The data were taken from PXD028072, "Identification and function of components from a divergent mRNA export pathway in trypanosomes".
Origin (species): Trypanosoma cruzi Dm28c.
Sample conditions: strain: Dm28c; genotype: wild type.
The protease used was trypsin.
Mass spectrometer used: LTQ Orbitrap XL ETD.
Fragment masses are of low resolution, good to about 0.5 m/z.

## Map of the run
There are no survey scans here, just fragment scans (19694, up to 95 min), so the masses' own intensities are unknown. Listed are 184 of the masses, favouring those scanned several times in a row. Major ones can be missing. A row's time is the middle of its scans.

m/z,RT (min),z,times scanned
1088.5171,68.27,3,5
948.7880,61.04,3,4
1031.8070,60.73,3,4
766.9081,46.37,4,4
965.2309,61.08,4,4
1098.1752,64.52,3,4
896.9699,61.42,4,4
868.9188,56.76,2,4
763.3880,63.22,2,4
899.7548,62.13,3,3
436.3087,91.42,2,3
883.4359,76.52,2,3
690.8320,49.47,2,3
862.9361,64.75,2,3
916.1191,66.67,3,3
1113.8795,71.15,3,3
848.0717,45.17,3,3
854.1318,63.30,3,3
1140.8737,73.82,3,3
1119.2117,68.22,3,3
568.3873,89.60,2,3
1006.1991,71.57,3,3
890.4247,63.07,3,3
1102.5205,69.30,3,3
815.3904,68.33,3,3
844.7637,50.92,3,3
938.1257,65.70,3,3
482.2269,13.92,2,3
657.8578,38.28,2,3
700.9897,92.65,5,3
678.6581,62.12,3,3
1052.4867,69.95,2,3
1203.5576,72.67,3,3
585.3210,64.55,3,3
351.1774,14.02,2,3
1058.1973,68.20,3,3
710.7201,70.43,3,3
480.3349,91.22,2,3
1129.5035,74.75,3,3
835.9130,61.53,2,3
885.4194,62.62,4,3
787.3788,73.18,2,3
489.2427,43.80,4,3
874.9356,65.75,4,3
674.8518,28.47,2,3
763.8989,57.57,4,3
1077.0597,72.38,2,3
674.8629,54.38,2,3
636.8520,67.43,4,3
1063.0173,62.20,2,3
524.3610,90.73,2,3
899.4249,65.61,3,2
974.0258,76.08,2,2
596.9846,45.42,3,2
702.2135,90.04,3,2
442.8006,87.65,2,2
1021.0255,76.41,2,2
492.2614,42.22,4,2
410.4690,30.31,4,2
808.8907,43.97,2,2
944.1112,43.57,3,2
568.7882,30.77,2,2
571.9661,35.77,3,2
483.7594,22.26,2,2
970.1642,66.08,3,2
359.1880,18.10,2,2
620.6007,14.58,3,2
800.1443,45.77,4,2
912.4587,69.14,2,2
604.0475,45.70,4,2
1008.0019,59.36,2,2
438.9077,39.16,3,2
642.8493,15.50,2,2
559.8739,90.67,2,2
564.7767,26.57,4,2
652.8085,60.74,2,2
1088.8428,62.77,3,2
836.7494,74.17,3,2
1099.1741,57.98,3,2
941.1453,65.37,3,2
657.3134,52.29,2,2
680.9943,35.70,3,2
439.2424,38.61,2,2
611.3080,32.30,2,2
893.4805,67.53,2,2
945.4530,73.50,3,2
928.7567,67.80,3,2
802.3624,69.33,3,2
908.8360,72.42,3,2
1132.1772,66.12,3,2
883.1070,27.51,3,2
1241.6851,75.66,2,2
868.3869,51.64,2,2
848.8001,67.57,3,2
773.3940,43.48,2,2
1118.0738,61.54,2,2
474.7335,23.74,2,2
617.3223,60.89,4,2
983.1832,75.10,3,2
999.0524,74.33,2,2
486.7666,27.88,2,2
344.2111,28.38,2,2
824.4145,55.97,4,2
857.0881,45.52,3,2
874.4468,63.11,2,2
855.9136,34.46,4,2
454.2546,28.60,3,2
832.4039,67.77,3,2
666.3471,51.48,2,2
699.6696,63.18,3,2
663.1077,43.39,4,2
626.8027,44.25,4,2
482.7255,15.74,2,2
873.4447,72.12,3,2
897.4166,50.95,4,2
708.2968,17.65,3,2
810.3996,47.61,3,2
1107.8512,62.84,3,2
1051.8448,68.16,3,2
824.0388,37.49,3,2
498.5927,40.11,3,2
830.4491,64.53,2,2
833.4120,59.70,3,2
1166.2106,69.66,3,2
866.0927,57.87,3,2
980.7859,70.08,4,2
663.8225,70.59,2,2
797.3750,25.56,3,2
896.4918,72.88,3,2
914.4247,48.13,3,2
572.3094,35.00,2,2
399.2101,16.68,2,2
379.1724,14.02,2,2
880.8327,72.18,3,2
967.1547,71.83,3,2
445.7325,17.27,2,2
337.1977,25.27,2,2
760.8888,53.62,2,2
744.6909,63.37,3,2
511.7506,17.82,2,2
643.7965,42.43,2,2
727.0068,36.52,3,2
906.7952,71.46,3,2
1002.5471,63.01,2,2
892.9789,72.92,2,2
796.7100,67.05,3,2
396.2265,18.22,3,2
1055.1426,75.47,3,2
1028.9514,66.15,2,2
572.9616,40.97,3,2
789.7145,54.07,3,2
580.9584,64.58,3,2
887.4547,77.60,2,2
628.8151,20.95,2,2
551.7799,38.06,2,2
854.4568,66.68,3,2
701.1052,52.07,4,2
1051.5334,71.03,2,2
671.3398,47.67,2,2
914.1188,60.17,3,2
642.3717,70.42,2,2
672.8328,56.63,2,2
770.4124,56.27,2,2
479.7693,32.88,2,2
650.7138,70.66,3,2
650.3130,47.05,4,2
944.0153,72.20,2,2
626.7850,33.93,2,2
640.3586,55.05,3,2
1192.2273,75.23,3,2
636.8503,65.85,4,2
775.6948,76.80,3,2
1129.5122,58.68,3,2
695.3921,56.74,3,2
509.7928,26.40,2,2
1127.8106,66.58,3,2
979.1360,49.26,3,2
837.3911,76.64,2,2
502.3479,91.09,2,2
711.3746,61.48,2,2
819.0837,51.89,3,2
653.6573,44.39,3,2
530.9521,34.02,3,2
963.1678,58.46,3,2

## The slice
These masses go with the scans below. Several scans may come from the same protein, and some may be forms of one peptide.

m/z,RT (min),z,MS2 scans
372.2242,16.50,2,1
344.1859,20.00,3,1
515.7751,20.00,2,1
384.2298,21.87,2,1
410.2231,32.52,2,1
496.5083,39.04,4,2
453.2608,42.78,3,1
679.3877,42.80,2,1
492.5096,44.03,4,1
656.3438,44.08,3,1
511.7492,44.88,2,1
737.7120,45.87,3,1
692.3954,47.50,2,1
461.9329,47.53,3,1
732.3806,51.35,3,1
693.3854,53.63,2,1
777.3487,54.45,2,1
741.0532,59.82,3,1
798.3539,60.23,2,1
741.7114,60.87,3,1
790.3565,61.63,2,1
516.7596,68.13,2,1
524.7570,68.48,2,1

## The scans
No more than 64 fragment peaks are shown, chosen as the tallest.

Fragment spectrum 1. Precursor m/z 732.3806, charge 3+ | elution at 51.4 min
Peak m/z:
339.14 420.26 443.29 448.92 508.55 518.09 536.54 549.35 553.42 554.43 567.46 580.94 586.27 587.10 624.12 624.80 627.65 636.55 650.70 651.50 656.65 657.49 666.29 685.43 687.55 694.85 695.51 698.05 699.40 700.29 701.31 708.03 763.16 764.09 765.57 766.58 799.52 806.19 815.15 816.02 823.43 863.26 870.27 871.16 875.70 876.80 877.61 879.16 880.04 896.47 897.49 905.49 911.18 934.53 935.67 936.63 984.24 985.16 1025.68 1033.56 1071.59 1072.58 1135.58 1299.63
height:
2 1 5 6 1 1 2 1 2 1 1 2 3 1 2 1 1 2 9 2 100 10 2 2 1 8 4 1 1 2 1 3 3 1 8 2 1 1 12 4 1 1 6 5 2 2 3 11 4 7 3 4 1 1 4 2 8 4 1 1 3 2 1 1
Leading candidate: IDPLQVDHLMHPNIEPGAAK (high)
Source protein: Pyruvate, phosphate dikinase (ppdk2, Q9GN79)
Fragment ions: 443.29 = y5, 896.47 = y9, 448.92 = y9^2+, 708.03 = y13^2+, 765.57 = y14^2+, 815.15 = y15^2+, 879.16 = y16^2+, 935.67 = y17^2+, 984.24 = y18^2+, 656.65 = y18^3+, 694.85 = y19^3+, 666.29 = b6, 650.70 = b11^2+ or y18-H2O^3+, 897.49 = y9 isotope

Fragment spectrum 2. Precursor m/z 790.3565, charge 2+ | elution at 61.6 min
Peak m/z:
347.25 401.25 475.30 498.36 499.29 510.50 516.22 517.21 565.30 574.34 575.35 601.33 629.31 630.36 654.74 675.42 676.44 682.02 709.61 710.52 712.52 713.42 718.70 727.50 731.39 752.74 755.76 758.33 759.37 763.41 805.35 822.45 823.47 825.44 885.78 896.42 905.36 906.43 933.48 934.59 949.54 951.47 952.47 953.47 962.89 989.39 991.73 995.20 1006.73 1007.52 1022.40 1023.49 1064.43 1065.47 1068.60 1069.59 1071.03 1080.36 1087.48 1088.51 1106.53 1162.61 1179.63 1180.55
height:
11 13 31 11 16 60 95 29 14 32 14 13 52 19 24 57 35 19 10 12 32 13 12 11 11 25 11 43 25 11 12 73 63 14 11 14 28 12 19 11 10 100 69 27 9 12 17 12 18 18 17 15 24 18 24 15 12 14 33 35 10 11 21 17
Leading candidate: (+26.02)-DMQDIEFTVQDGR (fairly high)
Source protein: Pyruvate, phosphate dikinase (ppdk2, Q9GN79)
Fragment ions: 347.25 = y3, 475.30 = y4, 574.34 = y5, 675.42 = y6, 822.45 = y7, 951.47 = y8, 1179.63 = y10, 401.25 = b3, 516.22 = b4, 629.31 = b5, 758.33 = b6, 905.36 = b7, 933.48 = y8-H2O, 1162.61 = y10-NH3, 499.29 = b4-NH3, 1087.48 = b9-H2O, 1088.51 = b9-NH3, 601.33 = a5, 517.21 = b4 isotope, 575.35 = y5 isotope, 630.36 = b5 isotope, 759.37 = b6 isotope, 906.43 = b7 isotope, 934.59 = y8-H2O isotope, 952.47 = y8 isotope, 1180.55 = y10 isotope

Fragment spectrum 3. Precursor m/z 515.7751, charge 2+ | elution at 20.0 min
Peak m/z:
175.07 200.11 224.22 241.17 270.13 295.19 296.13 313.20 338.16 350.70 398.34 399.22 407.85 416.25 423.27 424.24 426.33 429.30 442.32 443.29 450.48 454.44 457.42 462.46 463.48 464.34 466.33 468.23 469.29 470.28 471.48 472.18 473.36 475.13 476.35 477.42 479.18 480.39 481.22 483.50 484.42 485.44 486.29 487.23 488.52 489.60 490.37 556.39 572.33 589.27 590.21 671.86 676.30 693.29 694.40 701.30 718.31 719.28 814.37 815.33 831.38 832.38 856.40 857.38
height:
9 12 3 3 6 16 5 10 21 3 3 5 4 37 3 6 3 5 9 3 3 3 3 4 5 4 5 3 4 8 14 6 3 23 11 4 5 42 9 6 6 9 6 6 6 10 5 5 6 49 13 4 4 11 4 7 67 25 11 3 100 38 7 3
Leading candidate: AKLENHYR (high)
Source protein: Pyruvate, phosphate dikinase (ppdk2, Q9GN79)
Fragment ions: 175.07 = y1, 338.16 = y2, 475.13 = y3, 589.27 = y4, 718.31 = y5, 831.38 = y6, 416.25 = y6^2+, 480.39 = y7^2+, 200.11 = b2, 313.20 = b3, 442.32 = b4, 556.39 = b5, 693.29 = b6, 856.40 = b7, 572.33 = y4-NH3, 701.30 = y5-NH3, 814.37 = y6-NH3, 295.19 = b3-H2O, 424.24 = b4-H2O, 676.30 = b6-NH3, 443.29 = b4 isotope, 590.21 = y4 isotope, 694.40 = b6 isotope, 719.28 = y5 isotope, 815.33 = y6-NH3 isotope, 832.38 = y6 isotope, 857.38 = b7 isotope

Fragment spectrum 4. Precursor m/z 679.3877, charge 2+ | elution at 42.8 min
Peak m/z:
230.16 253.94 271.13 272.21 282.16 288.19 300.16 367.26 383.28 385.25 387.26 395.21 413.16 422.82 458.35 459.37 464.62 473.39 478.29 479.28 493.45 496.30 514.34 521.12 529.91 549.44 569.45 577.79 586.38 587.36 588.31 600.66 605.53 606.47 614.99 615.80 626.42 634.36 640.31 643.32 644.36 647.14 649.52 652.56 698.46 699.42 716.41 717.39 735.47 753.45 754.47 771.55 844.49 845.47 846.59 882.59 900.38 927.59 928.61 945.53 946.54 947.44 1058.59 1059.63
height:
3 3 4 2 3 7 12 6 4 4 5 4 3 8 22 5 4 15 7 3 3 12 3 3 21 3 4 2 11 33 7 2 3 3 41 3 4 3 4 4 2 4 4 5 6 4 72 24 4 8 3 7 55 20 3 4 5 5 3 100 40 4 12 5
Leading candidate: EGLITKEEAVLR (high)
Source protein: Pyruvate, phosphate dikinase (ppdk2, Q9GN79)
Fragment ions: 288.19 = y2, 387.26 = y3, 458.35 = y4, 587.36 = y5, 716.41 = y6, 844.49 = y7, 945.53 = y8, 473.39 = y8^2+, 1058.59 = y9, 529.91 = y9^2+, 586.38 = y10^2+, 614.99 = y11^2+, 300.16 = b3, 413.16 = b4, 514.34 = b5, 771.55 = b7, 900.38 = b8, 698.46 = y6-H2O, 927.59 = y8-H2O, 282.16 = b3-H2O, 395.21 = b4-H2O, 496.30 = b5-H2O, 753.45 = b7-H2O, 385.25 = a4, 459.37 = y4 isotope, 588.31 = y5 isotope, 717.39 = y6 isotope, 845.47 = y7 isotope, 946.54 = y8 isotope, 1059.63 = y9 isotope

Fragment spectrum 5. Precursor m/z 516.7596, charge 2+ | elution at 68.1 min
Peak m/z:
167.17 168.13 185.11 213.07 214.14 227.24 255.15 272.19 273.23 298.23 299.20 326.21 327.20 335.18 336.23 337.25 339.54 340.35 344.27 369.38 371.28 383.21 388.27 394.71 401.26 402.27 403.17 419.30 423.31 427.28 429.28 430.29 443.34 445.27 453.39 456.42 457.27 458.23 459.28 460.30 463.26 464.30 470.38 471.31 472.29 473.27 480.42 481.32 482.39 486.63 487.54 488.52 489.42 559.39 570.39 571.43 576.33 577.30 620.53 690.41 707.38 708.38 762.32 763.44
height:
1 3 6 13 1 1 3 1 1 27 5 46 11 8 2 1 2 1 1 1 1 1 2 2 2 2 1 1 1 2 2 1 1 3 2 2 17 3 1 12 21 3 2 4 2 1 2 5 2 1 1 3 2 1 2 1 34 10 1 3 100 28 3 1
Leading candidate: (+26.02)-LWMLQC(+57.02)R (medium)
Source protein: Pyruvate, phosphate dikinase (ppdk2, Q9GN79), if the peptide is right
Fragment ions: 335.18 = y2, 463.26 = y3, 576.33 = y4, 707.38 = y5, 326.21 = b2, 457.27 = b3, 570.39 = b4, 445.27 = y3-H2O, 690.41 = y5-NH3, 298.23 = a2, 429.28 = a3, 458.23 = b3 isotope, 464.30 = y3 isotope, 571.43 = b4 isotope, 577.30 = y4 isotope, 708.38 = y5 isotope

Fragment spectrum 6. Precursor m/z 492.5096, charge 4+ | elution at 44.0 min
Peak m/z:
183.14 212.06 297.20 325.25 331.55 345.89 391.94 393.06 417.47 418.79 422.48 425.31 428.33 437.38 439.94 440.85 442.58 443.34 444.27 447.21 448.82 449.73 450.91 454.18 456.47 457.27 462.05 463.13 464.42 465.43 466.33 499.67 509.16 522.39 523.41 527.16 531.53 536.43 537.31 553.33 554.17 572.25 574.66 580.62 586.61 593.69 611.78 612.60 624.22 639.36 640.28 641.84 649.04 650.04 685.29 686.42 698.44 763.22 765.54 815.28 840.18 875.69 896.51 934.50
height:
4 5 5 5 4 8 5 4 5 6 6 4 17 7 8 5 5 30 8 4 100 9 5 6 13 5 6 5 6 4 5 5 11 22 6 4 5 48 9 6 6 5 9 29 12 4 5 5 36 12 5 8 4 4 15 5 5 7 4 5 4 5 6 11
Relative to scan 1, the neutral mass is about 228.11 Da lighter. The peaks in common include that scan's y5, y9, y9^2+ and y14^2+.
Leading candidate: PLQVDHLMHPNIEPGAAK (high)
Source protein: Pyruvate, phosphate dikinase (ppdk2, Q9GN79)
Fragment ions: 443.34 = y5, 572.25 = y6, 685.29 = y7, 896.51 = y9, 448.82 = y9^2+, 639.36 = y12^2+, 765.54 = y14^2+, 586.61 = y16^3+, 624.22 = y17^3+, 553.33 = b5, 934.50 = b8, 536.43 = b9^2+, 641.84 = b11^2+, 428.33 = b11^3+, 698.44 = b12^2+, 509.16 = b13^3+, 183.14 = a2, 345.89 = b6^2+ or y4, 444.27 = y5 isotope, 686.42 = y7 isotope

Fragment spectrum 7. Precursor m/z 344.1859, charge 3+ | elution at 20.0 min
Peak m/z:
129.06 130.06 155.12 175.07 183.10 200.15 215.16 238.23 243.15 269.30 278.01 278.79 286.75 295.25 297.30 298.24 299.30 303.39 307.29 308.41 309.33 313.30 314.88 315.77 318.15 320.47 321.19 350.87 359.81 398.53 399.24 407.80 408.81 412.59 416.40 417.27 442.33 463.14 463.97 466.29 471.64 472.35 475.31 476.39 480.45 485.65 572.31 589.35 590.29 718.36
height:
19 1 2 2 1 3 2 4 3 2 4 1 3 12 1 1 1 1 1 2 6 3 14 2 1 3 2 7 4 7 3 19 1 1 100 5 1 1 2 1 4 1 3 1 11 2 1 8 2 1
The same neutral mass as scan 3, in a different charge state and at about the same time. Recurring here: scan 3's b2, b3, y1, y3, y4, y6^2+ and y7^2+.
Leading candidate: AKLENHYR (high)
Source protein: Pyruvate, phosphate dikinase (ppdk2, Q9GN79)
Fragment ions: 175.07 = y1, 475.31 = y3, 238.23 = y3^2+, 589.35 = y4, 359.81 = y5^2+, 416.40 = y6^2+, 480.45 = y7^2+, 200.15 = b2, 313.30 = b3, 321.19 = y2-NH3, 295.25 = y4^2+ or b3-H2O, 314.88 = y7-H2O^3+ or y7-NH3^3+, 590.29 = y4 isotope

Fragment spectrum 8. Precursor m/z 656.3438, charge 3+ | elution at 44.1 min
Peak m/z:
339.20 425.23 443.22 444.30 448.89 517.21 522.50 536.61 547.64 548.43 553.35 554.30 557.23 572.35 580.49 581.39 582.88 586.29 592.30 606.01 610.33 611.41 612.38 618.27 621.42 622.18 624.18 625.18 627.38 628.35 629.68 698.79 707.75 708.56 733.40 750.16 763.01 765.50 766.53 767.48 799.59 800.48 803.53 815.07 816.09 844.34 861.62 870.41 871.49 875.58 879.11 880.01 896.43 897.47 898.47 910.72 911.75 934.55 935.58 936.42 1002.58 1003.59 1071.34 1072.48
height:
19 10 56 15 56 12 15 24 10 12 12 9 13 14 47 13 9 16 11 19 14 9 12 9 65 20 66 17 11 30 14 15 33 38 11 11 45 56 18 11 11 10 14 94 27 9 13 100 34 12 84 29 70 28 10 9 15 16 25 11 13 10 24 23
Same neutral mass as scan 6, in a different charge state and at about the same time. Recurring here: scan 6's b5, b8, y5, y6, y9, y9^2+, y14^2+ and y17^3+.
Leading candidate: PLQVDHLMHPNIEPGAAK (high)
Source protein: Pyruvate, phosphate dikinase (ppdk2, Q9GN79)
Fragment ions: 443.22 = y5, 572.35 = y6, 799.59 = y8, 896.43 = y9, 448.89 = y9^2+, 517.21 = y10^2+, 582.88 = y11^2+, 707.75 = y13^2+, 765.50 = y14^2+, 815.07 = y15^2+, 879.11 = y16^2+, 935.58 = y17^2+, 624.18 = y17^3+, 339.20 = b3, 553.35 = b5, 803.53 = b7, 934.55 = b8, 763.01 = b13^2+, 875.58 = b16^2+, 425.23 = y5-H2O, 444.30 = y5 isotope, 897.47 = y9 isotope

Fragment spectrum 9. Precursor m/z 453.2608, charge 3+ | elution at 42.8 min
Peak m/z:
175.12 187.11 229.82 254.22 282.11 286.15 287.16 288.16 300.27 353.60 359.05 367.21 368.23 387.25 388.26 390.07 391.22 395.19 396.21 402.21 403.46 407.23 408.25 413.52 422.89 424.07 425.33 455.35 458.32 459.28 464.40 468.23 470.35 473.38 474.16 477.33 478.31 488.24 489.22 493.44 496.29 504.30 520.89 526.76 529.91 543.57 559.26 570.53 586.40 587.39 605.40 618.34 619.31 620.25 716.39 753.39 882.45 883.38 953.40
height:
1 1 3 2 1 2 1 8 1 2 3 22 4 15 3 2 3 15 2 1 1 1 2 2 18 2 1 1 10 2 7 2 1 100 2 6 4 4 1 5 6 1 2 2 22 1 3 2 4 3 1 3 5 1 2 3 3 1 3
The same neutral mass as scan 4, in a different charge state and at about the same time. Recurring here: scan 4's y2, y3, y4, y6, y8^2+, y9^2+ and y10^2+.
Leading candidate: EGLITKEEAVLR (high)
Source protein: Pyruvate, phosphate dikinase (ppdk2, Q9GN79)
Fragment ions: 288.16 = y2, 387.25 = y3, 458.32 = y4, 229.82 = y4^2+, 716.39 = y6, 422.89 = y7^2+, 473.38 = y8^2+, 529.91 = y9^2+, 586.40 = y10^2+, 395.19 = b4-H2O, 496.29 = b5-H2O, 753.39 = b7-H2O, 882.45 = b8-H2O, 388.26 = y3 isotope, 396.21 = b4-H2O isotope, 459.28 = y4 isotope, 883.38 = b8-H2O isotope

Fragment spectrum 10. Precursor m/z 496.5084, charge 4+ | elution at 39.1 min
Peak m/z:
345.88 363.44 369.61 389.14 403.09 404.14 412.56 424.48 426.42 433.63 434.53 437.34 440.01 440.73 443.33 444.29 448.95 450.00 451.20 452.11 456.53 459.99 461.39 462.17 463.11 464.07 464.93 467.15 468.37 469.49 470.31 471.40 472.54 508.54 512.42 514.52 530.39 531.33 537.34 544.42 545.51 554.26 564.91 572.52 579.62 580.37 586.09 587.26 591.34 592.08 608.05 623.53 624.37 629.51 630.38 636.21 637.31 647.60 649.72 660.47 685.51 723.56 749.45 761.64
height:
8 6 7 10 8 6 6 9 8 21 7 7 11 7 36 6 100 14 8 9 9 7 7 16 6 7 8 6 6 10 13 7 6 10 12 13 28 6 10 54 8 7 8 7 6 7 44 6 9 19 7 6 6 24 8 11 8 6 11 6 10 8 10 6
Leading candidate: PLQVDHLM(+15.99)HPNIEPGAAK (low)
Source protein: Pyruvate, phosphate dikinase (ppdk2, Q9GN79), if the peptide is right
Fragment ions: 443.33 = y5, 685.51 = y7, 448.95 = y9^2+, 544.42 = b9^2+, 649.72 = b11^2+, 444.29 = y5 isotope

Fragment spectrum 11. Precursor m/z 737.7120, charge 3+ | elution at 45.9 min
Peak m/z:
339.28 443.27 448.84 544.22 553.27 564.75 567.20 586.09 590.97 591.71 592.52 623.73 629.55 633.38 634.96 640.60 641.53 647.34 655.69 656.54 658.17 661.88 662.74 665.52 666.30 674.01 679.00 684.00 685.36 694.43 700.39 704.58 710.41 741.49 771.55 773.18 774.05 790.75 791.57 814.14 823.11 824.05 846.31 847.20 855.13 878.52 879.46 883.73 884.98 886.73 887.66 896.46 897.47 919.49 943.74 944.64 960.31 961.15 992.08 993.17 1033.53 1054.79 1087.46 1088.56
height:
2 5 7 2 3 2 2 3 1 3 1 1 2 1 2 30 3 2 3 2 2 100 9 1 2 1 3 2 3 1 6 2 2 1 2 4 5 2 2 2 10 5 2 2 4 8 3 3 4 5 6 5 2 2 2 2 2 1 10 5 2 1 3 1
Relative to scan 1, this peptide measures about 15.99 Da heavier. Shared peaks include scan 1's b6, y5, y9 and y9^2+. Shifted by that mass, divided by the ion's charge: scan 1's y15^2+ to 823.11, y17^2+ to 943.74, y18^2+ to 992.08, y18^3+ to 661.88.
Leading candidate: IDPLQVDHLM(+15.99)HPNIEPGAAK (high)
Source protein: Pyruvate, phosphate dikinase (ppdk2, Q9GN79)
Fragment ions: 443.27 = y5, 685.36 = y7, 896.46 = y9, 448.84 = y9^2+, 823.11 = y15^2+, 943.74 = y17^2+, 992.08 = y18^2+, 661.88 = y18^3+, 567.20 = b5, 666.30 = b6, 884.98 = b15^2+, 897.47 = y9 isotope

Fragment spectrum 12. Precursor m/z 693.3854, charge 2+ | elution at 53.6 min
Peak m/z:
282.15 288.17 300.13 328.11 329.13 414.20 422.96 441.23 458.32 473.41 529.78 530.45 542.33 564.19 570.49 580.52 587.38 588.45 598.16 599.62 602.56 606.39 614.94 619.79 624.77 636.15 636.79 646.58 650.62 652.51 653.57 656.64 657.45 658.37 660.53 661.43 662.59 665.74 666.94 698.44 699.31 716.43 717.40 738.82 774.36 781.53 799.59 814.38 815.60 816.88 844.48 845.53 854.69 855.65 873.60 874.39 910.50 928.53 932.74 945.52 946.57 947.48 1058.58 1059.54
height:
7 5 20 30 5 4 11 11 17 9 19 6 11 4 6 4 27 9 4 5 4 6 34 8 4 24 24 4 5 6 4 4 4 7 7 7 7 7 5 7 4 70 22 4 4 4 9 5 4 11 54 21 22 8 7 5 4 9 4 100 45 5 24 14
Compared with scan 4, this peptide measures about 28.00 Da heavier. Shared peaks include scan 4's y5, y6, y7, y8, y8^2+, y9, y9^2+ and y11^2+. Moved by the same mass: that scan's b3 to 328.11, b4 to 441.23, b5 to 542.33.
Leading candidate: (+27.99)-EGLITKEEAVLR (fairly high)
Source protein: Pyruvate, phosphate dikinase (ppdk2, Q9GN79)
Fragment ions: 288.17 = y2, 458.32 = y4, 587.38 = y5, 716.43 = y6, 844.48 = y7, 422.96 = y7^2+, 945.52 = y8, 473.41 = y8^2+, 1058.58 = y9, 529.78 = y9^2+, 614.94 = y11^2+, 328.11 = b3, 441.23 = b4, 542.33 = b5, 698.44 = y6-H2O, 910.50 = b8-H2O, 300.13 = a3, 928.53 = b8 or y8-NH3, 588.45 = y5 isotope, 717.40 = y6 isotope, 845.53 = y7 isotope, 946.57 = y8 isotope, 1059.54 = y9 isotope

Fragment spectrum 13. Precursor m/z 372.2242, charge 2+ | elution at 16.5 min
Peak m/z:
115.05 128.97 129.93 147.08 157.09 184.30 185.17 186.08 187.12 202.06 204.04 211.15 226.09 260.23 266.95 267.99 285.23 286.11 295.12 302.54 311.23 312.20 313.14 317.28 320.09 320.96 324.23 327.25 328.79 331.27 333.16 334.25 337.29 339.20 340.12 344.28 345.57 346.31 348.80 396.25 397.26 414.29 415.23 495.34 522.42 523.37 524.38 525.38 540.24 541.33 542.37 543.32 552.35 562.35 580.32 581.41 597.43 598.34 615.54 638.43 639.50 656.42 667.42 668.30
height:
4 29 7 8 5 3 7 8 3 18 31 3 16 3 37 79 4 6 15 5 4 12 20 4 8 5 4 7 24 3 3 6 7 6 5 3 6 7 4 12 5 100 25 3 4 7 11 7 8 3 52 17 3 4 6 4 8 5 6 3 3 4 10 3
Leading candidate: SNKPIGK (high)
Source protein: Pyruvate, phosphate dikinase (ppdk2, Q9GN79)
Fragment ions: 147.08 = y1, 204.04 = y2, 317.28 = y3, 414.29 = y4, 542.37 = y5, 656.42 = y6, 328.79 = y6^2+, 202.06 = b2, 540.24 = b5, 597.43 = b6, 186.08 = y2-H2O, 396.25 = y4-H2O, 524.38 = y5-H2O, 312.20 = b3-H2O, 313.14 = b3-NH3, 580.32 = b6-NH3, 415.23 = y4 isotope, 541.33 = b5 isotope, 543.32 = y5 isotope

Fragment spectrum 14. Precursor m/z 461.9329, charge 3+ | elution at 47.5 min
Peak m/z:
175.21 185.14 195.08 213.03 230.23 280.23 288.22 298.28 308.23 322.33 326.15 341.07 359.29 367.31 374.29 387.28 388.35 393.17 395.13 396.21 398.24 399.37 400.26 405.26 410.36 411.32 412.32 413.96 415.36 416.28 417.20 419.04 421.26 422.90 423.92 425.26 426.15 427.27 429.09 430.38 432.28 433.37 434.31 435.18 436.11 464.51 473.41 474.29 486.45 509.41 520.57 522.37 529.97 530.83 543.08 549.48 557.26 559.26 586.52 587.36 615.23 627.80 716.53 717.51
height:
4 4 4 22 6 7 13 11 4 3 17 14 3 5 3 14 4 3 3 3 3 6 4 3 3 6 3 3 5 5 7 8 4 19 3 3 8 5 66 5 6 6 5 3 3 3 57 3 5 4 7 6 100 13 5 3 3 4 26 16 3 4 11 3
Compared with scan 4, the neutral mass is about 26.02 Da heavier. The peaks in common include scan 4's y2, y3, y5, y6, y8^2+, y9^2+ and y10^2+. Moved by the same mass: that scan's b3 to 326.15.
Leading candidate: (+26.02)-EGLITKEEAVLR (medium)
Source protein: Pyruvate, phosphate dikinase (ppdk2, Q9GN79), if the peptide is right
Fragment ions: 175.21 = y1, 288.22 = y2, 387.28 = y3, 587.36 = y5, 716.53 = y6, 422.90 = y7^2+, 473.41 = y8^2+, 529.97 = y9^2+, 586.52 = y10^2+, 213.03 = b2, 326.15 = b3, 195.08 = b2-H2O, 421.26 = b4-H2O, 185.14 = a2, 298.28 = a3, 388.35 = y3 isotope, 717.51 = y6 isotope

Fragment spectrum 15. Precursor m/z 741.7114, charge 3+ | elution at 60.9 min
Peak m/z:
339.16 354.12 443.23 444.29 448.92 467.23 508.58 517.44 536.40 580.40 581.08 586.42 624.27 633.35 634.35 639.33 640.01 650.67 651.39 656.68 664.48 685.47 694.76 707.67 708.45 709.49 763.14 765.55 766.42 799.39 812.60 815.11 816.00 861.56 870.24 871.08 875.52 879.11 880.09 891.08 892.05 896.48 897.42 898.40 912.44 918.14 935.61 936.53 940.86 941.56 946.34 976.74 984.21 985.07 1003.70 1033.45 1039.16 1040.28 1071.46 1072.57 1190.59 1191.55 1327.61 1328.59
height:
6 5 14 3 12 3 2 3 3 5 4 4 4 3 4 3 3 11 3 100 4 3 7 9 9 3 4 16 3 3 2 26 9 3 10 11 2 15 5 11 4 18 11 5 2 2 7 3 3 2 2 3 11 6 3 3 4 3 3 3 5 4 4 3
Relative to scan 1, the neutral mass is about 27.99 Da heavier. Recurring here: that scan's y9^2+, y13^2+, y14^2+, y15^2+, y16^2+, y17^2+, y18^2+ and y18^3+.
Leading candidate: (+27.99)-IDPLQVDHLMHPNIEPGAAK (fairly high)
Source protein: Pyruvate, phosphate dikinase (ppdk2, Q9GN79)
Fragment ions: 443.23 = y5, 685.47 = y7, 799.39 = y8, 896.48 = y9, 448.92 = y9^2+, 1033.45 = y10, 517.44 = y10^2+, 639.33 = y12^2+, 707.67 = y13^2+, 765.55 = y14^2+, 815.11 = y15^2+, 879.11 = y16^2+, 935.61 = y17^2+, 984.21 = y18^2+, 656.68 = y18^3+, 354.12 = b3, 467.23 = b4, 1190.59 = b10, 1327.61 = b11, 664.48 = b11^2+, 891.08 = b15^2+, 1039.16 = b19^2+, 650.67 = y18-H2O^3+ or y18-NH3^3+, 870.24 = y16-H2O^2+ or y16-NH3^2+, 444.29 = y5 isotope, 897.42 = y9 isotope, 1191.55 = b10 isotope, 1328.59 = b11 isotope

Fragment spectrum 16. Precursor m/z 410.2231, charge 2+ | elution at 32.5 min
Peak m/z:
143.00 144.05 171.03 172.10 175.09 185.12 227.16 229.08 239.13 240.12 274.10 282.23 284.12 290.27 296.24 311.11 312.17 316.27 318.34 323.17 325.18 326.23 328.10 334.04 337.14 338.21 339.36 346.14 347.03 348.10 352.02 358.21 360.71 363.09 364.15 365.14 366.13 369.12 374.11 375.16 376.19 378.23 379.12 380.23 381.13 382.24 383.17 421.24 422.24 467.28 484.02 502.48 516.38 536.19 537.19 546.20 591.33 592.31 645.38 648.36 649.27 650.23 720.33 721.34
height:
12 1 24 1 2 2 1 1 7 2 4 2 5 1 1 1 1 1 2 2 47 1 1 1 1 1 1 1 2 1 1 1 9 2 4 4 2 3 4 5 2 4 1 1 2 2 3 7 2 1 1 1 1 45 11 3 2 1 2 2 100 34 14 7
Leading candidate: VAIDM(+15.99)VR (high)
Source protein: Pyruvate, phosphate dikinase (ppdk2, Q9GN79)
Fragment ions: 175.09 = y1, 274.10 = y2, 421.24 = y3, 536.19 = y4, 649.27 = y5, 325.18 = y5^2+, 720.33 = y6, 360.71 = y6^2+, 171.03 = b2, 284.12 = b3, 546.20 = b5, 381.13 = b4-H2O, 143.00 = a2, 422.24 = y3 isotope, 537.19 = y4 isotope, 650.23 = y5 isotope, 721.34 = y6 isotope

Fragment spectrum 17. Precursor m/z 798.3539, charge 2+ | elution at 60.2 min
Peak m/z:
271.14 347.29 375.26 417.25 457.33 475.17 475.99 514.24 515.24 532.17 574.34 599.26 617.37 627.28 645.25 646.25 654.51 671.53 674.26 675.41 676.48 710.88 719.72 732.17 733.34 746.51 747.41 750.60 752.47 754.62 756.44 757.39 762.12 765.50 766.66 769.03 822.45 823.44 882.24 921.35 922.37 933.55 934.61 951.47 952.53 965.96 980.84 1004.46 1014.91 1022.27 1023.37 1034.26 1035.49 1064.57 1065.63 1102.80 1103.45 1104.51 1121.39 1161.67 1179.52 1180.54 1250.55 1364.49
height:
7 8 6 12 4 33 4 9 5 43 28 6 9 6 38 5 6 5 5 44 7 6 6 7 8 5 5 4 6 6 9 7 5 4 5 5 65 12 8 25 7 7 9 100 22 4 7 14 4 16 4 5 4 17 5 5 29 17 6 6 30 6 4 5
Relative to scan 2, the neutral mass is about 15.99 Da heavier. Recurring here: that scan's y3, y4, y5, y6, y7, y8 and y10. Moved by the same mass: that scan's b3 to 417.25, b4 to 532.17, b5 to 645.25, b7 to 921.35.
Leading candidate: (+42.01)-DMQDIEFTVQDGR (fairly high)
Source protein: Pyruvate, phosphate dikinase (ppdk2, Q9GN79)
Fragment ions: 347.29 = y3, 475.17 = y4, 574.34 = y5, 675.41 = y6, 822.45 = y7, 951.47 = y8, 1064.57 = y9, 1179.52 = y10, 654.51 = y11^2+, 417.25 = b3, 532.17 = b4, 645.25 = b5, 921.35 = b7, 1121.39 = b9, 1364.49 = b11, 457.33 = y4-H2O, 933.55 = y8-H2O, 1161.67 = y10-H2O, 271.14 = b2-H2O, 514.24 = b4-H2O, 627.28 = b5-H2O, 756.44 = b6-H2O, 1004.46 = b8-H2O, 1103.45 = b9-H2O, 617.37 = a5, 475.99 = y4 isotope, 646.25 = b5 isotope, 676.48 = y6 isotope, 823.44 = y7 isotope, 922.37 = b7 isotope, 952.53 = y8 isotope, 1065.63 = y9 isotope, 1180.54 = y10 isotope

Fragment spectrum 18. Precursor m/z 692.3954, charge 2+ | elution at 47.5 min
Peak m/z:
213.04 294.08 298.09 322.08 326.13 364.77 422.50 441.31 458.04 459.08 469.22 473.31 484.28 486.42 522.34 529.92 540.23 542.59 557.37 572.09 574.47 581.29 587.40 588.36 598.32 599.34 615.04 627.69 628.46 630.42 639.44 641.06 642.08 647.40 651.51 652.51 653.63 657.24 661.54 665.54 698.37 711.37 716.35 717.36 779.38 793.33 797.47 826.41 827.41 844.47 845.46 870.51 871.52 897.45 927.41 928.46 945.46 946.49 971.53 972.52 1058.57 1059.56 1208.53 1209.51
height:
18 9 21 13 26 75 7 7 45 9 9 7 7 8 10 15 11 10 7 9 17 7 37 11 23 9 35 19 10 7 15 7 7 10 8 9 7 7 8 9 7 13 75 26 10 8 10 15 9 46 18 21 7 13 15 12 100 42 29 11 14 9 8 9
Compared with scan 4, the neutral mass is about 26.02 Da heavier. Recurring here: that scan's y5, y6, y7, y8, y8^2+, y9, y9^2+ and y11^2+. Moved by the same mass: that scan's b3 to 326.13, b5 to 540.23, b7 to 797.47.
Leading candidate: (+26.02)-EGLITKEEAVLR (fairly high)
Source protein: Pyruvate, phosphate dikinase (ppdk2, Q9GN79)
Fragment ions: 587.40 = y5, 716.35 = y6, 844.47 = y7, 945.46 = y8, 473.31 = y8^2+, 1058.57 = y9, 529.92 = y9^2+, 615.04 = y11^2+, 213.04 = b2, 326.13 = b3, 540.23 = b5, 797.47 = b7, 1209.51 = b11, 441.31 = y4-NH3, 698.37 = y6-H2O, 826.41 = y7-H2O, 522.34 = b5-H2O, 779.38 = b7-H2O, 298.09 = a3, 588.36 = y5 isotope, 717.36 = y6 isotope, 845.46 = y7 isotope, 946.49 = y8 isotope, 1059.56 = y9 isotope

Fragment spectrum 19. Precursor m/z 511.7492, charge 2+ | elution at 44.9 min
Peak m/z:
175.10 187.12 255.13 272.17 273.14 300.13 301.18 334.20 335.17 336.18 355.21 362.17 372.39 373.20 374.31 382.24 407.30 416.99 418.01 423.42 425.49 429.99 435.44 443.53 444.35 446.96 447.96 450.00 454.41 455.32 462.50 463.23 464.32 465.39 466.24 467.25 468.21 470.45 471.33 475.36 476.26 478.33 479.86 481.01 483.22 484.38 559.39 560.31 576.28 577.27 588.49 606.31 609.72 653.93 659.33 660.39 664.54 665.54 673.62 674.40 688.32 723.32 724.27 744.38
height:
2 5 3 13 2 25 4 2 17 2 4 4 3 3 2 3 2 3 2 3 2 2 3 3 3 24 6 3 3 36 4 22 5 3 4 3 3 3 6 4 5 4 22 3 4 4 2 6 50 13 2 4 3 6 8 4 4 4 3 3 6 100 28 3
Leading candidate: LWM(+15.99)LQC(+57.02)R (high)
Source protein: Pyruvate, phosphate dikinase (ppdk2, Q9GN79)
Fragment ions: 175.10 = y1, 335.17 = y2, 463.23 = y3, 576.28 = y4, 723.32 = y5, 455.32 = y6^2+, 300.13 = b2, 560.31 = b4, 688.32 = b5, 272.17 = a2, 464.32 = y3 isotope, 577.27 = y4 isotope, 724.27 = y5 isotope

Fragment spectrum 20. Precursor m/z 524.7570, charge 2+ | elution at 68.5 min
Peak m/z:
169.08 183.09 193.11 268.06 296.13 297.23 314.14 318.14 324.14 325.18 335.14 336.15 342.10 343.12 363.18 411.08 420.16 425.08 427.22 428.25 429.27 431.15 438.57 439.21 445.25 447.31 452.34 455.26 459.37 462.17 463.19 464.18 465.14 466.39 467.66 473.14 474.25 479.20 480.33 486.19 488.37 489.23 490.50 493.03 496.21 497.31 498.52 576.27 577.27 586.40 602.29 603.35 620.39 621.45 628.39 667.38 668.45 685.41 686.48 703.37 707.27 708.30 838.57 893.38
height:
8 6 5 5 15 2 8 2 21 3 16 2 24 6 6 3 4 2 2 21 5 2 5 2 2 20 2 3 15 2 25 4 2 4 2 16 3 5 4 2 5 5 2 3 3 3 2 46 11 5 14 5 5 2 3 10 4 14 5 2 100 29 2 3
Compared with scan 19, the neutral mass is about 26.02 Da heavier. The peaks in common include that scan's y2, y3 and y4. Shifted by that mass: scan 19's b4 to 586.40.
Leading candidate: (+42.01)-LWMLQC(+57.02)R (fairly high)
Source protein: Pyruvate, phosphate dikinase (ppdk2, Q9GN79)
Fragment ions: 335.14 = y2, 463.19 = y3, 576.27 = y4, 707.27 = y5, 893.38 = y6, 447.31 = y6^2+, 342.10 = b2, 473.14 = b3, 586.40 = b4, 324.14 = b2-H2O, 455.26 = b3-H2O, 314.14 = a2, 464.18 = y3 isotope, 474.25 = b3 isotope, 577.27 = y4 isotope, 708.30 = y5 isotope

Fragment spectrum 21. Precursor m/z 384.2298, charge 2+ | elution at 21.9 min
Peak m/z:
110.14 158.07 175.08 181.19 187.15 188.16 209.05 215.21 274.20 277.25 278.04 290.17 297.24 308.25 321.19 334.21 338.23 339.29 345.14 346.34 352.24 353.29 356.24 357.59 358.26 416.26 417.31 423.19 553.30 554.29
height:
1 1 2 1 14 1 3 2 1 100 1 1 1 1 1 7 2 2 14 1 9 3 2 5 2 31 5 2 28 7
Leading candidate: TIHAAVR (high)
Source protein: Pyruvate, phosphate dikinase (ppdk2, Q9GN79)
Fragment ions: 175.08 = y1, 345.14 = y3, 416.26 = y4, 553.30 = y5, 277.25 = y5^2+, 352.24 = b3, 334.21 = b3-H2O, 187.15 = a2, 417.31 = y4 isotope, 554.29 = y5 isotope

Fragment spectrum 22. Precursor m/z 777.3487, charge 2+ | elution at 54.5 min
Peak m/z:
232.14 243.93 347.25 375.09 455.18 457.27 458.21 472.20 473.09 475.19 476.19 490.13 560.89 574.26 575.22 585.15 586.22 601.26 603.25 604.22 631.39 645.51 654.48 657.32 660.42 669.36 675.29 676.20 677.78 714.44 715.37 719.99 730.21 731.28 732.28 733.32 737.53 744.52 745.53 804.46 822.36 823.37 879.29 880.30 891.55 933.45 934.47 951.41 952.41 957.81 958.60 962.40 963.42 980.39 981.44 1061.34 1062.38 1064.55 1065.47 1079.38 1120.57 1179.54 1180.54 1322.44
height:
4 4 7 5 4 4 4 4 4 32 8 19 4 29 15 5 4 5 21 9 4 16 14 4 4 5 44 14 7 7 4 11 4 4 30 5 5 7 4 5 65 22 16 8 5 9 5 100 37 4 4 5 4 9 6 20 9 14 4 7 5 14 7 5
Relative to scan 2, this peptide measures about 26.02 Da lighter. The peaks in common include scan 2's y4, y5, y6, y7, y8 and y10. Moved by the same mass: that scan's b3 to 375.09, b4 to 490.13, b5 to 603.25, b6 to 732.28, b7 to 879.29.
Leading candidate: DMQDIEFTVQDGR (high)
Source protein: Pyruvate, phosphate dikinase (ppdk2, Q9GN79)
Fragment ions: 232.14 = y2, 475.19 = y4, 574.26 = y5, 675.29 = y6, 822.36 = y7, 951.41 = y8, 1064.55 = y9, 1179.54 = y10, 654.48 = y11^2+, 719.99 = y12^2+, 375.09 = b3, 490.13 = b4, 603.25 = b5, 732.28 = b6, 879.29 = b7, 980.39 = b8, 1079.38 = b9, 1322.44 = b11, 457.27 = y4-H2O, 657.32 = y6-H2O, 804.46 = y7-H2O, 933.45 = y8-H2O, 645.51 = y11-H2O^2+, 472.20 = b4-H2O, 585.15 = b5-H2O, 962.40 = b8-H2O, 1061.34 = b9-H2O, 476.19 = y4 isotope, 604.22 = b5 isotope, 676.20 = y6 isotope, 733.32 = b6 isotope, 823.37 = y7 isotope, 880.30 = b7 isotope, 952.41 = y8 isotope, 981.44 = b8 isotope, 1065.47 = y9 isotope, 1180.54 = y10 isotope

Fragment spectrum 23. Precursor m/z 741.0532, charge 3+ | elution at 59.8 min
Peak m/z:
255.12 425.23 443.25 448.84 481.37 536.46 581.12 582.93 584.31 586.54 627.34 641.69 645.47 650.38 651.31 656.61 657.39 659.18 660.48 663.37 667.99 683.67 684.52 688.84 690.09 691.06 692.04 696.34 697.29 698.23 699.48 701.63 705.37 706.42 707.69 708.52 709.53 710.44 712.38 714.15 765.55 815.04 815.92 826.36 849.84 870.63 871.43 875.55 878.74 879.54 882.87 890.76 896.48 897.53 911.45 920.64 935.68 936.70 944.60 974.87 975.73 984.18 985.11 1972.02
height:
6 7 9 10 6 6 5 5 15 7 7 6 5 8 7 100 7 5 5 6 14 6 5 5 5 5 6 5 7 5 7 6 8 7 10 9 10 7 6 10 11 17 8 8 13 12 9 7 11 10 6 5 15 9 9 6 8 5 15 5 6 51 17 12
Compared with scan 1, this peptide measures about 26.02 Da heavier. The peaks in common include that scan's y9^2+, y13^2+, y14^2+, y15^2+, y16^2+, y17^2+, y18^2+ and y18^3+.
Leading candidate: (+26.02)-IDPLQVDHLMHPNIEPGAAK (fairly high)
Source protein: Pyruvate, phosphate dikinase (ppdk2, Q9GN79)
Fragment ions: 443.25 = y5, 896.48 = y9, 448.84 = y9^2+, 582.93 = y11^2+, 707.69 = y13^2+, 765.55 = y14^2+, 815.04 = y15^2+, 878.74 = y16^2+, 935.68 = y17^2+, 984.18 = y18^2+, 656.61 = y18^3+, 255.12 = b2, 944.60 = b8, 663.37 = b11^2+, 425.23 = y5-H2O, 897.53 = y9 isotope

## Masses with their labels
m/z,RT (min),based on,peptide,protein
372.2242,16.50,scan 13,SNKPIGK,ppdk2
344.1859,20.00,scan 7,AKLENHYR,ppdk2
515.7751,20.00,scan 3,AKLENHYR,ppdk2
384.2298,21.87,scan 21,TIHAAVR,ppdk2
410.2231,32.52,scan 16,VAIDM(+15.99)VR,ppdk2
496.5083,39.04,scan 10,PLQVDHLM(+15.99)HPNIEPGAAK (only a guess),"ppdk2, if the peptide is right"
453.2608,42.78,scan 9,EGLITKEEAVLR,ppdk2
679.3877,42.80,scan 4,EGLITKEEAVLR,ppdk2
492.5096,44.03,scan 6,PLQVDHLMHPNIEPGAAK,ppdk2
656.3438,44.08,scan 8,PLQVDHLMHPNIEPGAAK,ppdk2
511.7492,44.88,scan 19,LWM(+15.99)LQC(+57.02)R,ppdk2
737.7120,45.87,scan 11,IDPLQVDHLM(+15.99)HPNIEPGAAK,ppdk2
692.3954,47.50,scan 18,(+26.02)-EGLITKEEAVLR,ppdk2
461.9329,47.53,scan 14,(+26.02)-EGLITKEEAVLR (uncertain),"ppdk2, if the peptide is right"
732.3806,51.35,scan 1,IDPLQVDHLMHPNIEPGAAK,ppdk2
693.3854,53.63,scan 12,(+27.99)-EGLITKEEAVLR,ppdk2
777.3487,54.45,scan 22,DMQDIEFTVQDGR,ppdk2
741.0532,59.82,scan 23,(+26.02)-IDPLQVDHLMHPNIEPGAAK,ppdk2
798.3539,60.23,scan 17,(+42.01)-DMQDIEFTVQDGR,ppdk2
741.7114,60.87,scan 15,(+27.99)-IDPLQVDHLMHPNIEPGAAK,ppdk2
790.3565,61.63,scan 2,(+26.02)-DMQDIEFTVQDGR,ppdk2
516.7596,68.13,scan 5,(+26.02)-LWMLQC(+57.02)R (uncertain),"ppdk2, if the peptide is right"
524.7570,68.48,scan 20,(+42.01)-LWMLQC(+57.02)R,ppdk2

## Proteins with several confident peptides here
- Scans 1, 2, 3, 4, 6, 7, 8, 9, 11, 12, 13, 15, 16, 17, 18, 19, 20, 21, 22 and 23: 9 peptides of Pyruvate, phosphate dikinase (ppdk2, Q9GN79). These scans cover residues 338-365 and 370-422 of its 913 residues. Scans 5, 10 and 14 may belong here too.